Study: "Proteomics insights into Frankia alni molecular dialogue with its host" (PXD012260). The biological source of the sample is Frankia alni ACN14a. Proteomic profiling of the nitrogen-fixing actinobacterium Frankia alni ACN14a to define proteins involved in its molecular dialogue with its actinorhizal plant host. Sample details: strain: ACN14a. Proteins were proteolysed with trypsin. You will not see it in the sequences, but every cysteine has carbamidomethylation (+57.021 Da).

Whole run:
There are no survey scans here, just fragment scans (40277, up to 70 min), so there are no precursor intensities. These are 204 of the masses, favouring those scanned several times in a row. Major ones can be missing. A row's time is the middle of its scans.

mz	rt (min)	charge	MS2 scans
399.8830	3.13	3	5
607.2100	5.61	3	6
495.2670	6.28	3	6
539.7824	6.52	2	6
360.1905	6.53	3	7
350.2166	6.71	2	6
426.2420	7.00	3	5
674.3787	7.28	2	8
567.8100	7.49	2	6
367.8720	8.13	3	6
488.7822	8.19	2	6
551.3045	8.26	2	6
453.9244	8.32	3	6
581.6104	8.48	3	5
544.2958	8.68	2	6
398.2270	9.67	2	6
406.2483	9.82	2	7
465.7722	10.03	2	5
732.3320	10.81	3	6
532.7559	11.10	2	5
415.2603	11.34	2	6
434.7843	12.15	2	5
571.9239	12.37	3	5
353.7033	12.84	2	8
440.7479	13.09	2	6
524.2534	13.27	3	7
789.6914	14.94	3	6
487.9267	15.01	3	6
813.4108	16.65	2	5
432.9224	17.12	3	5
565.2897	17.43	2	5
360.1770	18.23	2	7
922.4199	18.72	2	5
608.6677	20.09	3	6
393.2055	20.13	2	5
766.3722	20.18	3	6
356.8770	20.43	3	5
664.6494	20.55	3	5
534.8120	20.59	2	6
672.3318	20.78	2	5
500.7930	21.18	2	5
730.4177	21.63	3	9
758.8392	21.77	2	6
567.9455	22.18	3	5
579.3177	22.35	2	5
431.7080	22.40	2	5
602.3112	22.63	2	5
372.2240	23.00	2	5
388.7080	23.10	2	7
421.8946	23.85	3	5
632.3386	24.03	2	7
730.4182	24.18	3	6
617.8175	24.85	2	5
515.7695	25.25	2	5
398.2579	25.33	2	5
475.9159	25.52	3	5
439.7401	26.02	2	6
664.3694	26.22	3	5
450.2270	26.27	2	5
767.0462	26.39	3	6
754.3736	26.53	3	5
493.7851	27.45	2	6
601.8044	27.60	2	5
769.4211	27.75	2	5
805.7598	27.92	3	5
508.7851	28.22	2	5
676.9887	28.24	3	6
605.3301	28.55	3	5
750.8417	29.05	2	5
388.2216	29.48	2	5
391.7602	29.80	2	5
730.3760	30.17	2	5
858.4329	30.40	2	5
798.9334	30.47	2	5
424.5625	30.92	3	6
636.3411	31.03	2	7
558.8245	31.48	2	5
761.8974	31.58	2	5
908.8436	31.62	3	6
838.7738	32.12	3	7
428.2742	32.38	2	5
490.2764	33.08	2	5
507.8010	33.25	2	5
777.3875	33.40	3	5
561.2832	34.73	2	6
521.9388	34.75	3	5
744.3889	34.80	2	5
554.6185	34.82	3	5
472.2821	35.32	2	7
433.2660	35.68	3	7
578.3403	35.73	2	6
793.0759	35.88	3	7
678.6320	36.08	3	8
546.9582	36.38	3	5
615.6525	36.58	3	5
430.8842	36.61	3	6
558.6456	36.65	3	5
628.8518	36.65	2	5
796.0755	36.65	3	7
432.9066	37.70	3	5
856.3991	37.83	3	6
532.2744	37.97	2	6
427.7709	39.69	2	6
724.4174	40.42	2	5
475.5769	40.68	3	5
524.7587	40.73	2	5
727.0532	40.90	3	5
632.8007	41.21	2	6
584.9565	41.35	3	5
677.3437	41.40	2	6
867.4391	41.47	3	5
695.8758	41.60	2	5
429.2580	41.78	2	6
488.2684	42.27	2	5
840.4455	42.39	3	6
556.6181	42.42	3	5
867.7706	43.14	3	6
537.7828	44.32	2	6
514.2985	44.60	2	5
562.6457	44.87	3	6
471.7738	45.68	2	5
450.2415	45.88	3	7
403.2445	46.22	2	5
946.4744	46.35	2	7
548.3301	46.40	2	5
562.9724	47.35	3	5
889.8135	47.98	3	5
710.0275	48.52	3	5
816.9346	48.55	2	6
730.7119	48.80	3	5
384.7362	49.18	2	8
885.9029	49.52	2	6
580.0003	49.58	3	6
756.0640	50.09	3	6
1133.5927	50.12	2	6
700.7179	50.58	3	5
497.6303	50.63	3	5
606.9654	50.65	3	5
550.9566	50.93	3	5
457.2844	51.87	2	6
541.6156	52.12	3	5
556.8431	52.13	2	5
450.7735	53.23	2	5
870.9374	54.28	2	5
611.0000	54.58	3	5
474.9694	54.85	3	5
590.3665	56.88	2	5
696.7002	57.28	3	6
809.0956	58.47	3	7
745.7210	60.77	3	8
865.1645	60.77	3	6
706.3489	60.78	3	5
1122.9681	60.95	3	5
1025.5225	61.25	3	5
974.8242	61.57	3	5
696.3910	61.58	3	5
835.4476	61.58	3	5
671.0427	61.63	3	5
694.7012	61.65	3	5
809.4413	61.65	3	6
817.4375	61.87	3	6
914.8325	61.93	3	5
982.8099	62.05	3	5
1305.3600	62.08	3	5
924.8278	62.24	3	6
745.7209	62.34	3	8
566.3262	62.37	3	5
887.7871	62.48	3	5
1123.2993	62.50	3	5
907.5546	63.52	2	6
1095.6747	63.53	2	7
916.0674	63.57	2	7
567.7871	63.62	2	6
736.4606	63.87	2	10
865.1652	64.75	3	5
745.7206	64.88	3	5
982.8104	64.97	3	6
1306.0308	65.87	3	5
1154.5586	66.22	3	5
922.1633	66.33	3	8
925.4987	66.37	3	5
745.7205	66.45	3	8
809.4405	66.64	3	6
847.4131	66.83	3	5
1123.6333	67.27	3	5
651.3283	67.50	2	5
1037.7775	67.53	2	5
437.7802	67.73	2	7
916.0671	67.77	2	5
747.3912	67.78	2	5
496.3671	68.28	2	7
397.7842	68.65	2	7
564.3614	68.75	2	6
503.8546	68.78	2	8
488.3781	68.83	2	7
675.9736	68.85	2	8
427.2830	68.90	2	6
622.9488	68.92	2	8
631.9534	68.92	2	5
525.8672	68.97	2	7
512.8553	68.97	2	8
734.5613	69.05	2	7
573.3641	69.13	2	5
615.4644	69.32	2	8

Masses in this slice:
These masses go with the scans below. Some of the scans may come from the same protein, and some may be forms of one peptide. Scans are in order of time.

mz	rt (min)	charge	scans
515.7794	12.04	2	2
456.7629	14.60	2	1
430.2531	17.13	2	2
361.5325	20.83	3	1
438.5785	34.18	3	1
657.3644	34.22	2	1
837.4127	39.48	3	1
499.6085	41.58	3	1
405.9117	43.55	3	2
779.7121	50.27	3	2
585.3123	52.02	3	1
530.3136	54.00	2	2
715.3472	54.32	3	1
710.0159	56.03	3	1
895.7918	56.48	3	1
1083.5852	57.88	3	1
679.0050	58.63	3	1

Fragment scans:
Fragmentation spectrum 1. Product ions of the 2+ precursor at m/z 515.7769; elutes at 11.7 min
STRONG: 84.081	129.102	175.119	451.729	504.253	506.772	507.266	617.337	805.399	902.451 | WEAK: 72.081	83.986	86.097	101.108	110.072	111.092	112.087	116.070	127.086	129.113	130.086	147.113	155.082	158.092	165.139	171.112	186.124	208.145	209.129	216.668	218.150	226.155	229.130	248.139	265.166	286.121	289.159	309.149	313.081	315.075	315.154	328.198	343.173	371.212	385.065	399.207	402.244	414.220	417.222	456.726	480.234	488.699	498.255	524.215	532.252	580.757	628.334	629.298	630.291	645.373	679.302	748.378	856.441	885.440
Fragment ions: imm. K-NH3 84.08; y9 902.45; y8 805.40; y9 2+ 451.73; parent-NH3 2+ 507.27; parent-H2O 2+ 506.77; y5 504.25; y6 617.34; y1 175.12; b2 226.16; a1 101.11; internal-PGM 286.12; y7 748.38; internal-PG 155.08; y4 417.22; b2-NH3 209.13; b3-H2O 265.17; internal-PGML 399.21; y1-NH3 158.09; y3-NH3 343.17; imm. R-NH3 112.09; imm. L/I 86.10; b2-H2O 208.15; imm. R 129.11; b9 856.44; internal-PG-CO 127.09; b4 414.22
Match: KPGMLSGGQR
Probability: 99%

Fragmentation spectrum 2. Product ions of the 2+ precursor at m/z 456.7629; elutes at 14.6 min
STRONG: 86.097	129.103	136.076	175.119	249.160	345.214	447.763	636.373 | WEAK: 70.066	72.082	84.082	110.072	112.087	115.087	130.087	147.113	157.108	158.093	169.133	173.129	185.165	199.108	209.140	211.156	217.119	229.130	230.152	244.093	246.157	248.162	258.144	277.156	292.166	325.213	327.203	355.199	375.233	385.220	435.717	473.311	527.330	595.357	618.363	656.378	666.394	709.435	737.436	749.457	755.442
Fragment ions: imm. Y 136.08; a2 249.16; y3 345.21; imm. L/I 86.10; y5 636.37; y1-H2O 129.10; parent-H2O 2+ 447.76; b2 277.16; y1 147.11; y3-H2O 327.20; imm. P 70.07; imm. K-NH3 84.08; y4 473.31; y1-NH3 130.09; y6 749.46; internal-YK 292.17; y6 2+ 375.23; internal-PT 199.11; y5-H2O 618.36; y2 248.16; y2-H2O 230.15
Match: YIYKPTK
Probability: 99%
Apparently also in the isolation window: RVEPLAAR/2 at m/z 456.28, with y1 175.12; y2 246.16; b3 385.22; y5 527.33; b5 595.36; y6 656.38; b6 666.39; b7 737.44; y7 755.44

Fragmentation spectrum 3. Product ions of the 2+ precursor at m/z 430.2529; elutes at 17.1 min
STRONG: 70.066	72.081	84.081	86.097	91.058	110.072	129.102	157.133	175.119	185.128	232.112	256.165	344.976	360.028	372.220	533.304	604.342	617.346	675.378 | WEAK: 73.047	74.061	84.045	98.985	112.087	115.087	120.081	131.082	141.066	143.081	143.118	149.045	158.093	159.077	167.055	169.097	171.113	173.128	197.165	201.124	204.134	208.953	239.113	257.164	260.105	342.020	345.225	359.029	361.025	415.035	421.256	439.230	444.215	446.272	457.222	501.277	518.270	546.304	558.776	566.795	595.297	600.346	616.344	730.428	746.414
Fragment ions: imm. L/I 86.10; b2 185.13; a2 157.13; y7 675.38; imm. V 72.08; y1 175.12; y5 533.30; y6 604.34; b3 256.17; internal-AA-CO 115.09; internal-AA 143.08; imm. T 74.06; y4 446.27; internal-AV-CO 143.12; y8 746.41; internal-AS 159.08; imm. R-NH3 112.09; internal-AV 171.11; y1-NH3 158.09; y2-NH3 257.16; internal-AS-CO 131.08; internal-AS-H2O 141.07; y3 345.23
Match: LAAASTAVR
Probability: 99%

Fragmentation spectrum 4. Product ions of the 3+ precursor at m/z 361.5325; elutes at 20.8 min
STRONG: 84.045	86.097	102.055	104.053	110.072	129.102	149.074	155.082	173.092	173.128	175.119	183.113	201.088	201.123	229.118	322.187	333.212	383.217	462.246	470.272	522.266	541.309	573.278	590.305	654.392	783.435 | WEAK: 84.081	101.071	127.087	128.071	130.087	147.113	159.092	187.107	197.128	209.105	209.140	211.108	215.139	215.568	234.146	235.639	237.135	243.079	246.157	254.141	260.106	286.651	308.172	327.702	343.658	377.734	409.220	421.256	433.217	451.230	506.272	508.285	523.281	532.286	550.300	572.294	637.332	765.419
Fragment ions: a2 173.09; imm. E 102.06; b2 201.09; y6 654.39; y7-H2O 2+ 383.22; y5 541.31; y7 783.44; imm. L/I 86.10; internal-LAH 322.19; y1-H2O 129.10; imm. H 110.07; y4 470.27; imm. E-H2O 84.05; y3 333.21; y2 234.15; imm. K-NH3 84.08; y1 147.11; internal-AHV 308.17; internal-LAHV 421.26; internal-ELAH 451.23; y6 2+ 327.70; y1-NH3 130.09; y7-H2O 765.42; y9 2+ 506.27; y4 2+ 235.64
Match: AEVELAHVSK
Probability: 99%

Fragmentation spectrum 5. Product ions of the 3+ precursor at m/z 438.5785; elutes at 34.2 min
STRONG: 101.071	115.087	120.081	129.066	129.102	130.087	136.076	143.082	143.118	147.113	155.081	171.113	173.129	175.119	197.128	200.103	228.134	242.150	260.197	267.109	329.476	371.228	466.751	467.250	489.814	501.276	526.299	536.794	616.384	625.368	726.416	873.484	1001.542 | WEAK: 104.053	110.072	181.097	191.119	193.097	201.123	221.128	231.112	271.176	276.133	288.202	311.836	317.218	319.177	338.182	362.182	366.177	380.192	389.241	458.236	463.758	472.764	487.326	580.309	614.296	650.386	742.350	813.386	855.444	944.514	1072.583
Fragment ions: a2 115.09; internal-AV-CO 143.12; imm. F 120.08; b2 143.08; y6 726.42; y4 526.30; y1-H2O 129.10; internal-AV 171.11; y7 873.48; internal-AG 129.07; y1 147.11; y5 625.37; b3 242.15; y2 260.20; internal-AGA 200.10; y9 2+ 501.28; y9 1001.54; y10 2+ 536.79; internal-HE 267.11; internal-VAG 228.13; y1-NH3 130.09; internal-AG-CO 101.07; internal-TV-CO 173.13; y3-H2O 371.23; y3 389.24; y10 1072.58; imm. H 110.07; internal-VHE 366.18; y8 2+ 472.76; y8 944.51; internal-TVH 338.18; internal-HEL 380.19; y8-H2O 2+ 463.76; internal-HEL-H2O 362.18; internal-TV 201.12; internal-GAF 276.13
Match: AAVAGAFTVHELK
Probability: 99%

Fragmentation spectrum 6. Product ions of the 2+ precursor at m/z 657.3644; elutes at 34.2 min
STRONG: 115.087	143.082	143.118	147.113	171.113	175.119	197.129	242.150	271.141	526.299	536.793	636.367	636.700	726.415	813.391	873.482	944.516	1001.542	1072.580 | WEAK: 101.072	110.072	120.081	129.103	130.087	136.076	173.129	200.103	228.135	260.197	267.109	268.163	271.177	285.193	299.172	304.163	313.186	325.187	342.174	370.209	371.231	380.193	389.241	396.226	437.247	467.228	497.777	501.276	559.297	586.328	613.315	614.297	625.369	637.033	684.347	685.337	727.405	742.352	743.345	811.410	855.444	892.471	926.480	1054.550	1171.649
Same neutral mass as scan 5, in a different charge state and at about the same time. Recurring here: that scan's y5, y6, y7, y8, y9, y9 2+, y10 and y10 2+.
Fragment ions: b3 242.15; y9 1001.54; y10 1072.58; b2 143.08; y4 526.30; y7 873.48; y6 726.42; y10 2+ 536.79; internal-AV-CO 143.12; internal-AV 171.11; a2 115.09; y8 944.52; y1 147.11; y9 2+ 501.28; y5 625.37; internal-HE 267.11; y1-H2O 129.10; imm. H 110.07; y2 260.20; imm. F 120.08; internal-AGA 200.10; b4 313.19; b5 370.21; internal-VAG 228.14; internal-AVAG 299.17; y11 1171.65; y11 2+ 586.33; a4 285.19; y3 389.24; y7 2+ 437.25; y3-H2O 371.23; y1-NH3 130.09; internal-TVHE 467.23; internal-HEL 380.19
Match: AAVAGAFTVHELK
Probability: 99%

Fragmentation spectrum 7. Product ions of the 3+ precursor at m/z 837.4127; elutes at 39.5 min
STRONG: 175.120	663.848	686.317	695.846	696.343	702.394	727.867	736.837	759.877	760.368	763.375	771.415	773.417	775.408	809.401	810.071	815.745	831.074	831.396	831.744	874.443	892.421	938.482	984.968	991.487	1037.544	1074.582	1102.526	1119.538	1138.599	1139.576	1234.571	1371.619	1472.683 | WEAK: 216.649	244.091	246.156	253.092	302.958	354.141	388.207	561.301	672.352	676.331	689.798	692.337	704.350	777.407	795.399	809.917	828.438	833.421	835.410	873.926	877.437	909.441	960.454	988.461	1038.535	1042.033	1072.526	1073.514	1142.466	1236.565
Fragment ions: parent-CH4SO 3+ 815.75; y11 1234.57; y8 892.42; y1 175.12; y9 991.49; y10 1119.54; y7 763.38; y12 2+ 686.32; b10 1138.60; parent-NH3 3+ 831.40; b13 2+ 759.88; b12 2+ 13C 696.34; b12 2+ 695.85; b9 1037.54; parent-H2O 3+ 831.07; y13 2+ 736.84; b7 775.41; y13 1472.68; y12 1371.62; b14 2+ 809.40; b8 938.48; y10-NH3 1102.53; b16 2+ 909.44; y6 692.34; b15 2+ 873.93; internal-HD 253.09; y5 561.30; b19-NH3 2+ 1073.51; b7 2+ 388.21; internal-THD 354.14; internal-DQ 244.09; b6 676.33
Match: RLGTTM[Oxidation]VYVTHDQVEAMTLGDR via the M+1 peak
Probability: 99%

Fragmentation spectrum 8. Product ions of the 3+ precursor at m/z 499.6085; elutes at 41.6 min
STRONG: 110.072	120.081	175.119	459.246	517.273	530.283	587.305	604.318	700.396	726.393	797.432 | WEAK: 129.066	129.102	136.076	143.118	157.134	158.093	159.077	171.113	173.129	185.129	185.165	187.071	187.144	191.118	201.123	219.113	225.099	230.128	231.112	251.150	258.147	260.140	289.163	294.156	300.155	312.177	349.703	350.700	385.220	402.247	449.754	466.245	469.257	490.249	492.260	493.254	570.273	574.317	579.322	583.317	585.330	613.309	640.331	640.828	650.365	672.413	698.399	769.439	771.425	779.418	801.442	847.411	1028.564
Fragment ions: y5 587.31; imm. F 120.08; y1 175.12; b8 797.43; y3 459.25; imm. H 110.07; b7 726.39; y4 530.28; y5 2+ 294.16; y2 312.18; a2 191.12; internal-AL-CO 157.13; y3 2+ 230.13; b6 613.31; a7 698.40; internal-GL-CO 143.12; y7 771.43; internal-GL 171.11; b2 219.11; y6 2+ 350.70; b8-H2O 779.42; y11 2+ 583.32; internal-LH 251.15; internal-GA 129.07; y10 1028.56; a8 769.44; y5-NH3 570.27; internal-AL 185.13; b4 469.26; internal-SGL 258.15; y1-NH3 158.09; internal-HS 225.10
Match: FALHSGLALGAFHR
Probability: 99%

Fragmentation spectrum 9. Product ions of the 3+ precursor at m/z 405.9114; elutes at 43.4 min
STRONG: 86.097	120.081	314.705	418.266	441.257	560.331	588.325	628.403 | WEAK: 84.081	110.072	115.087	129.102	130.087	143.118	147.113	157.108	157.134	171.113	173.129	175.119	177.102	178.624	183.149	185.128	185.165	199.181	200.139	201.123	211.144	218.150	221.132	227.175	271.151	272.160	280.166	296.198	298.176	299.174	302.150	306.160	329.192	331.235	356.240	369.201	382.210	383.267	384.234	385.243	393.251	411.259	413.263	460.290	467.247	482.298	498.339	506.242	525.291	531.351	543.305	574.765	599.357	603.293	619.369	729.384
Fragment ions: imm. F 120.08; b4 441.26; imm. L/I 86.10; y6 628.40; b5 588.33; a5 560.33; y4 418.27; y6 2+ 314.71; y1-H2O 129.10; y2 218.15; y5 531.35; internal-PL-CO 183.15; b2 271.15; y2-NH3 201.12; y1 147.11; internal-PLS 298.18; b3 384.23; imm. K-NH3 84.08; a4 413.26; internal-PL 211.14; y1-NH3 130.09; a3 356.24; internal-PLS-H2O 280.17; internal-GFP 302.15; b4 2+ 221.13; y3 331.24; internal-PLSL 411.26; internal-LA-CO 157.13; internal-SLA 272.16; internal-PLSLA 482.30; internal-LSLA 385.24; internal-IG-CO 143.12; internal-LA 185.13; y2-H2O 200.14; internal-IG 171.11
Match: RNIGFPLSLAK
Probability: 99%

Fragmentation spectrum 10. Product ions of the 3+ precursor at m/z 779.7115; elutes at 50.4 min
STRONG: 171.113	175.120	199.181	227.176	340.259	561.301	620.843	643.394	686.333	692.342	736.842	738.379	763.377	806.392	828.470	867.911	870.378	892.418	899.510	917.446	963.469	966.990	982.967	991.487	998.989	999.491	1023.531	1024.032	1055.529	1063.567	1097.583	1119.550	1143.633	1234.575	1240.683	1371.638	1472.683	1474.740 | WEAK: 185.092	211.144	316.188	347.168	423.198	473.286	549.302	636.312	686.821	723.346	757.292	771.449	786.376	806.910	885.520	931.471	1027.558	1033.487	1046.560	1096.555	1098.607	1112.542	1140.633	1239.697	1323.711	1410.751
Fragment ions: y1 175.12; y15 2+ 867.91; y8 892.42; y11 1234.58; y16 2+ 917.45; y7 763.38; y13 1472.68; y9 991.49; y13 2+ 736.84; y10 1119.55; y5 561.30; b2 171.11; y6 692.34; y17 2+ 982.97; y12 1371.64; y18 2+ 1033.49; y3 347.17; y14 2+ 786.38
Match: LGTTMVYVTHDQVEAMTLGDR
Probability: 99%
Apparently also in the isolation window: ILLAGDAAHSM[Oxidation]PPFAGQGLGAGLR/3 at m/z 779.41, with b2 227.18; b3 340.26; y5 473.29; y7 643.39; y8 771.45; y9 828.47; y10 899.51; b11 1096.56; y12 1143.63; y13 1240.68

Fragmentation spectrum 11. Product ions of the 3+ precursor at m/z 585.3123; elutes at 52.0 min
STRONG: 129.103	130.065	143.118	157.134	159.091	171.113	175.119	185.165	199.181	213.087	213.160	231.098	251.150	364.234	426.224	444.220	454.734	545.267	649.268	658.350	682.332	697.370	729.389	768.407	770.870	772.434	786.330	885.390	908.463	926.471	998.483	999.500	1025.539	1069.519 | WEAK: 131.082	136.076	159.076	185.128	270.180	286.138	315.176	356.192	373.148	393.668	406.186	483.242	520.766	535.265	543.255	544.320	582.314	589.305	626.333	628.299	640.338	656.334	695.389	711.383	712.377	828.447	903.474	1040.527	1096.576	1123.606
Fragment ions: y5 545.27; y7 729.39; y6 658.35; y4 444.22; b9 926.47; b9-H2O 908.46; b2 251.15; y2 231.10; b6 697.37; b9-H2O 2+ 454.73; b8-H2O 2+ 426.22; b7 768.41; internal-VA-CO 143.12; b3 364.23; internal-AL-CO 157.13; internal-VA 171.11; y2-H2O 213.09; b10 1025.54; y7-H2O 711.38; internal-TGR 315.18; internal-TG 159.08; b5 626.33; b11 1096.58; y11-NH3 1040.53; y7-H2O 2+ 356.19; internal-AL 185.13; y6-H2O 640.34; internal-TG-CO 131.08
Match: LHLFDAATGVALTGRPD
Probability: 99%

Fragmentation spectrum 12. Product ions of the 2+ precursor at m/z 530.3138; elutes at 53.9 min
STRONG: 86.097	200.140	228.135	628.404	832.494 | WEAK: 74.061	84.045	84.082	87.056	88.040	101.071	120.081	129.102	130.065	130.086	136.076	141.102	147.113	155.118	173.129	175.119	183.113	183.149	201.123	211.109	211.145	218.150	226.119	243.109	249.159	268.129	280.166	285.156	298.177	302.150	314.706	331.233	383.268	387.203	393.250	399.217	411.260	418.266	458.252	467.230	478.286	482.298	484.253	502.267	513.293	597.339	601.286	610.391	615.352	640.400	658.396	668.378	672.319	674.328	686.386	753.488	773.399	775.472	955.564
Against scan 9, this peptide measures about 156.10 Da lighter. The peaks in common include scan 9's y1, y2, y3, y4, y6 and y6 2+. Moved by the same mass: scan 9's b3 to 228.14 (b2 here), b4 to 285.16 (b3 here).
Fragment ions: a2 200.14; imm. L/I 86.10; y8 832.49; y6 628.40; b2 228.14; b3 285.16; y4 418.27; y1-H2O 129.10; imm. F 120.08; internal-PLS 298.18; y2 218.15; internal-PLS-H2O 280.17; imm. K-NH3 84.08; y3 331.23; y7 775.47; y1 147.11; internal-GFP 302.15; internal-PL 211.15; internal-PLSLA 482.30; internal-PL-CO 183.15; y2-NH3 201.12; a1 87.06; internal-PLSL 411.26; b2-NH3 211.11; b3-NH3 268.13; y6 2+ 314.71; y1-NH3 130.09; y6-H2O 610.39
Match: NIGFPLSLAK
Probability: 99%

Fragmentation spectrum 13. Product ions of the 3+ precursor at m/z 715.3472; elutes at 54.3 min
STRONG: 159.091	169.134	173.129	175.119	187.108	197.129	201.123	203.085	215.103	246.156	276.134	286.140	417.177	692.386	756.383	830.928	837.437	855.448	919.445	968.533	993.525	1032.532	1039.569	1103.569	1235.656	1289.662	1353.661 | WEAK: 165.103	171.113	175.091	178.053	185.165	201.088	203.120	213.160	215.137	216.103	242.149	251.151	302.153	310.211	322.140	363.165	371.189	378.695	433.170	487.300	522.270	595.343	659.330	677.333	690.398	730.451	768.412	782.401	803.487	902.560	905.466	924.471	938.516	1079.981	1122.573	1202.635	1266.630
Fragment ions: a2 187.11; b3 286.14; y6 756.38; b2 215.10; y6-CH4SO 692.39; y7 919.45; y1 175.12; internal-TV-CO 173.13; y7-CH4SO 855.45; y8 1032.53; b4 417.18; internal-AM 203.09; y9-CH4SO 1039.57; y9 1103.57; internal-FQ 276.13; y11-CH4SO 1289.66; y11 1353.66; y8-CH4SO 968.53; internal-TV 201.12; internal-VA 171.11; internal-AM-CO 175.09; internal-SYA 322.14; y10-CH4SO 1202.64; y10 1266.63; internal-VAM 302.15; y6 2+ 378.70; internal-FQS 363.17; y11 2+ 677.33; y5 659.33; y4 522.27
Match: DVAMVFQSYALYPHM[Oxidation]TVR
Probability: 99%

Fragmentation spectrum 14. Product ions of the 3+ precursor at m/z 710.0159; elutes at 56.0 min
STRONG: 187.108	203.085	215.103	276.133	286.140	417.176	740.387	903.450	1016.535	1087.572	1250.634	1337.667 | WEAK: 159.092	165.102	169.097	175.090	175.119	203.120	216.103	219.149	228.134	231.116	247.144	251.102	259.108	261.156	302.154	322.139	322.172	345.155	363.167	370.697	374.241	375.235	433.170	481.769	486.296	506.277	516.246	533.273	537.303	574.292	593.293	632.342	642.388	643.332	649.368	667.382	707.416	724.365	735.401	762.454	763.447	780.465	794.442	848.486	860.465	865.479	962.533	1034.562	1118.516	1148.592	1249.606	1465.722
Compared with scan 13, this peptide measures about 15.99 Da lighter. Shared peaks include scan 13's b2, b3, b4 and y1. Shifted by that mass, divided by the ion's charge: scan 13's y4 to 506.28, y5 to 643.33, y6 to 740.39, y6 2+ to 370.70, y7 to 903.45.
Fragment ions: y6 740.39; b3 286.14; a2 187.11; b2 215.10; y7 903.45; y9 1087.57; y11 1337.67; y8 1016.54; b4 417.18; internal-FQ 276.13; internal-AM 203.09; y10 1250.63; y1 175.12; internal-AM-CO 175.09; internal-SYA 322.14; y6 2+ 370.70; internal-VAM 302.15; internal-MV-CO 203.12; y4 506.28; internal-VF-CO 219.15; y12-H2O 2+ 724.37; internal-FQS 363.17; y5 2+ 322.17; y3 375.24; internal-MV 231.12; y5 643.33; internal-VF 247.14; internal-SY 251.10; internal-FQS-H2O 345.16; b5 516.25; y12 1465.72
Match: DVAMVFQSYALYPHMTVR
Probability: 99%
Apparently also in the isolation window: QPGLATVLVGDDPASAVYIGGK/3 at m/z 710.05, with y3 261.16; y4 374.24; y5 537.30; b8 780.47; y8 794.44; y9 865.48; y10 962.53; y13 1249.61

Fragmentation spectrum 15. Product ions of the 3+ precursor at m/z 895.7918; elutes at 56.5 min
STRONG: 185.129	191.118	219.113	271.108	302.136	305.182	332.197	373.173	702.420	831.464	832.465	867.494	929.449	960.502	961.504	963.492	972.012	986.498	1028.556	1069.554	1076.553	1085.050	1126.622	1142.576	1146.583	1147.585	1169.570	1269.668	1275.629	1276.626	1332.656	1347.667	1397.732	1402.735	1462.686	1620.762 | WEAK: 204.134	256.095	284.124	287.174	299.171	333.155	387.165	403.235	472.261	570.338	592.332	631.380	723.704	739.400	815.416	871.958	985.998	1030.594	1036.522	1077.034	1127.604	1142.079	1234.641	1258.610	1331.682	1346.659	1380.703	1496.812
Fragment ions: y20 2+ 1085.05; b2 219.11; b3 332.20; y10 1069.55; a2 191.12; y12 1269.67; y21 2+ 13C 1142.58; y8 867.49; y17 2+ 929.45; y18 2+ 13C 986.50; y3 305.18; y13 1397.73; y13-NH3 1380.70; y18 2+ 986.00; y7 739.40; y6 592.33; internal-LAN 299.17; y21 2+ 1142.08; y19 2+ 1036.52; y3-H2O 287.17; b4 403.24; y2 204.13
Match: FALANPTLCNSVQSISDKFSSLTGK
Probability: 99%

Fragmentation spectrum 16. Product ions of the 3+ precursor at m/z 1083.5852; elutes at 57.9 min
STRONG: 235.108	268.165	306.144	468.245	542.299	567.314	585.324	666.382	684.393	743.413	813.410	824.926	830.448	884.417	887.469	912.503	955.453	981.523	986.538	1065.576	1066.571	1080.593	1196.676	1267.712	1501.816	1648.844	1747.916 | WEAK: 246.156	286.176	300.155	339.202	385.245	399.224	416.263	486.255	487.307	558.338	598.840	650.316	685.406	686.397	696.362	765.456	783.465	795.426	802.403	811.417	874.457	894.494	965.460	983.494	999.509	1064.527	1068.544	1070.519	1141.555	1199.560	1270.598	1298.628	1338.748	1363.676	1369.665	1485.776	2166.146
Fragment ions: y10 887.47; y12 2+ 542.30; y13 1196.68; b7 684.39; b6-H2O 567.31; y8 743.41; b17 1747.92; y14 1267.71; y11 986.54; b7-H2O 666.38; y9 830.45; b16 1648.84; b6 585.32; b16 2+ 824.93; y12-NH3 1066.57; b3-H2O 268.17; b9 912.50; b11-H2O 1080.59; internal-YA 235.11; y12-H2O 1065.58; y16 1501.82; b10-H2O 981.52; internal-YAA 306.14; y15 1338.75; y4 416.26; b8 783.47; b3 286.18; b17 2+ 874.46; y6 558.34; y13 2+ 598.84; internal-VVAE 399.22; b8-H2O 765.46; b4 385.25; b15 1485.78; y7 686.40; internal-VAE 300.16; b21 2166.15; y2 246.16; b9-H2O 894.49
Match: VSVVAEVVESVGSDKYVYAALPVGSGQAAGLAR
Probability: 90%

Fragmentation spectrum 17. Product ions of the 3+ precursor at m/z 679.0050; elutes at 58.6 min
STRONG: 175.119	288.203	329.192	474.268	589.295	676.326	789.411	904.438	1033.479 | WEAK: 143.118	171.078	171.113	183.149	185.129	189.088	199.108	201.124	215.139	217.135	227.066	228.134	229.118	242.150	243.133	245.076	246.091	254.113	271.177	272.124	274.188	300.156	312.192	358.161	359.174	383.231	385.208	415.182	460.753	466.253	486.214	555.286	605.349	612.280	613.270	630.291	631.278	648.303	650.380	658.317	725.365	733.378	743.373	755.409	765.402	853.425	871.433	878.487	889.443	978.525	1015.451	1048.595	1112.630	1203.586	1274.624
Fragment ions: y6 676.33; y4 474.27; y8 904.44; y5 589.30; y7 789.41; y9 1033.48; y2 288.20; y1 175.12; internal-IS 201.12; b3-H2O 272.12; internal-GL 171.11; internal-GL-CO 143.12; b6 648.30; y12 1274.62; y11 1203.59; internal-LNM 359.17; b6-H2O 630.29; internal-GLED 415.18; internal-DI 229.12; internal-ED 245.08; internal-TL 215.14; internal-ED-H2O 227.07; internal-IAG 242.15; b6-NH3 631.28; internal-LED 358.16; b9 889.44; internal-NM 246.09; y2-NH3 271.18; internal-LN 228.13; y6-H2O 658.32; internal-IA 185.13; internal-GLE 300.16; b9-H2O 871.43; internal-LE 243.13; b2 189.09; b2-H2O 171.08; b4-H2O 385.21; b7-H2O 743.37
Match: STTLNMIAGLEDISDGELR
Probability: 99%
Apparently also in the isolation window: TPLAVVEEFGLIDALHPGR/3 at m/z 678.71, with b2 199.11; b3 312.19; y3 329.19; b4 383.23; y4 466.25; y7 765.40; y8 878.49; y10 1048.60

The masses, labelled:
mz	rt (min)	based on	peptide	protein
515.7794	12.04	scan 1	KPGMLSGGQR	Sugar transport protein (ABC superfamily, atp_bind) (N-terminal) putative phenotypic repressor of mal operon (C-terminal) (Q0RJA7)
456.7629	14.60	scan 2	YIYKPTK	Uncharacterized protein (Q0RBT7)
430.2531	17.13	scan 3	LAAASTAVR	Sugar transport protein (ABC superfamily, atp_bind) (N-terminal) putative phenotypic repressor of mal operon (C-terminal) (Q0RJA7)
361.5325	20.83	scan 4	AEVELAHVSK	Sugar transport protein (ABC superfamily, atp_bind) (N-terminal) putative phenotypic repressor of mal operon (C-terminal) (Q0RJA7)
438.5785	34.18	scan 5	AAVAGAFTVHELK	Uncharacterized protein (Q0RBT7)
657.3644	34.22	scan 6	AAVAGAFTVHELK	Uncharacterized protein (Q0RBT7)
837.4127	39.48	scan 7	RLGTTM[Oxidation]VYVTHDQVEAMTLGDR via the M+1 peak	Sugar transport protein (ABC superfamily, atp_bind) (N-terminal) putative phenotypic repressor of mal operon (C-terminal) (Q0RJA7)
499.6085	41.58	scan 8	FALHSGLALGAFHR	Uncharacterized protein (Q0RBT7)
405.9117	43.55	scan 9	RNIGFPLSLAK	Sugar transport protein (ABC superfamily, atp_bind) (N-terminal) putative phenotypic repressor of mal operon (C-terminal) (Q0RJA7)
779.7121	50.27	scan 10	LGTTMVYVTHDQVEAMTLGDR	Sugar transport protein (ABC superfamily, atp_bind) (N-terminal) putative phenotypic repressor of mal operon (C-terminal) (Q0RJA7)
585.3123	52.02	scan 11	LHLFDAATGVALTGRPD	Sugar transport protein (ABC superfamily, atp_bind) (N-terminal) putative phenotypic repressor of mal operon (C-terminal) (Q0RJA7)
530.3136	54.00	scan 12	NIGFPLSLAK	Sugar transport protein (ABC superfamily, atp_bind) (N-terminal) putative phenotypic repressor of mal operon (C-terminal) (Q0RJA7)
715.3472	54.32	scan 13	DVAMVFQSYALYPHM[Oxidation]TVR	Sugar transport protein (ABC superfamily, atp_bind) (N-terminal) putative phenotypic repressor of mal operon (C-terminal) (Q0RJA7)
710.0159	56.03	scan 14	DVAMVFQSYALYPHMTVR	Sugar transport protein (ABC superfamily, atp_bind) (N-terminal) putative phenotypic repressor of mal operon (C-terminal) (Q0RJA7)
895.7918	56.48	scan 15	FALANPTLCNSVQSISDKFSSLTGK	Uncharacterized protein (Q0RBT7)
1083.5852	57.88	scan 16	VSVVAEVVESVGSDKYVYAALPVGSGQAAGLAR	Sugar transport protein (ABC superfamily, atp_bind) (N-terminal) putative phenotypic repressor of mal operon (C-terminal) (Q0RJA7)
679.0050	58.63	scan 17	STTLNMIAGLEDISDGELR	Sugar transport protein (ABC superfamily, atp_bind) (N-terminal) putative phenotypic repressor of mal operon (C-terminal) (Q0RJA7)

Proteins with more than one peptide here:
- Scans 1, 3, 4, 7, 9, 10, 11, 12, 13, 14, 16 and 17: 11 peptides of Sugar transport protein (ABC superfamily, atp_bind) (N-terminal) putative phenotypic repressor of mal operon (C-terminal) (FRAAL3762, Q0RJA7). These scans cover residues 2-11, 44-62, 77-105, 131-140, 183-204, 325-357, 378-386 and 399-415 of its 415 residues.
- Scans 2, 5, 6, 8 and 15: 4 peptides of Uncharacterized protein (FRAAL6473, Q0RBT7). These scans cover residues 55-75, 93-105 and 110-134 of its 177 residues.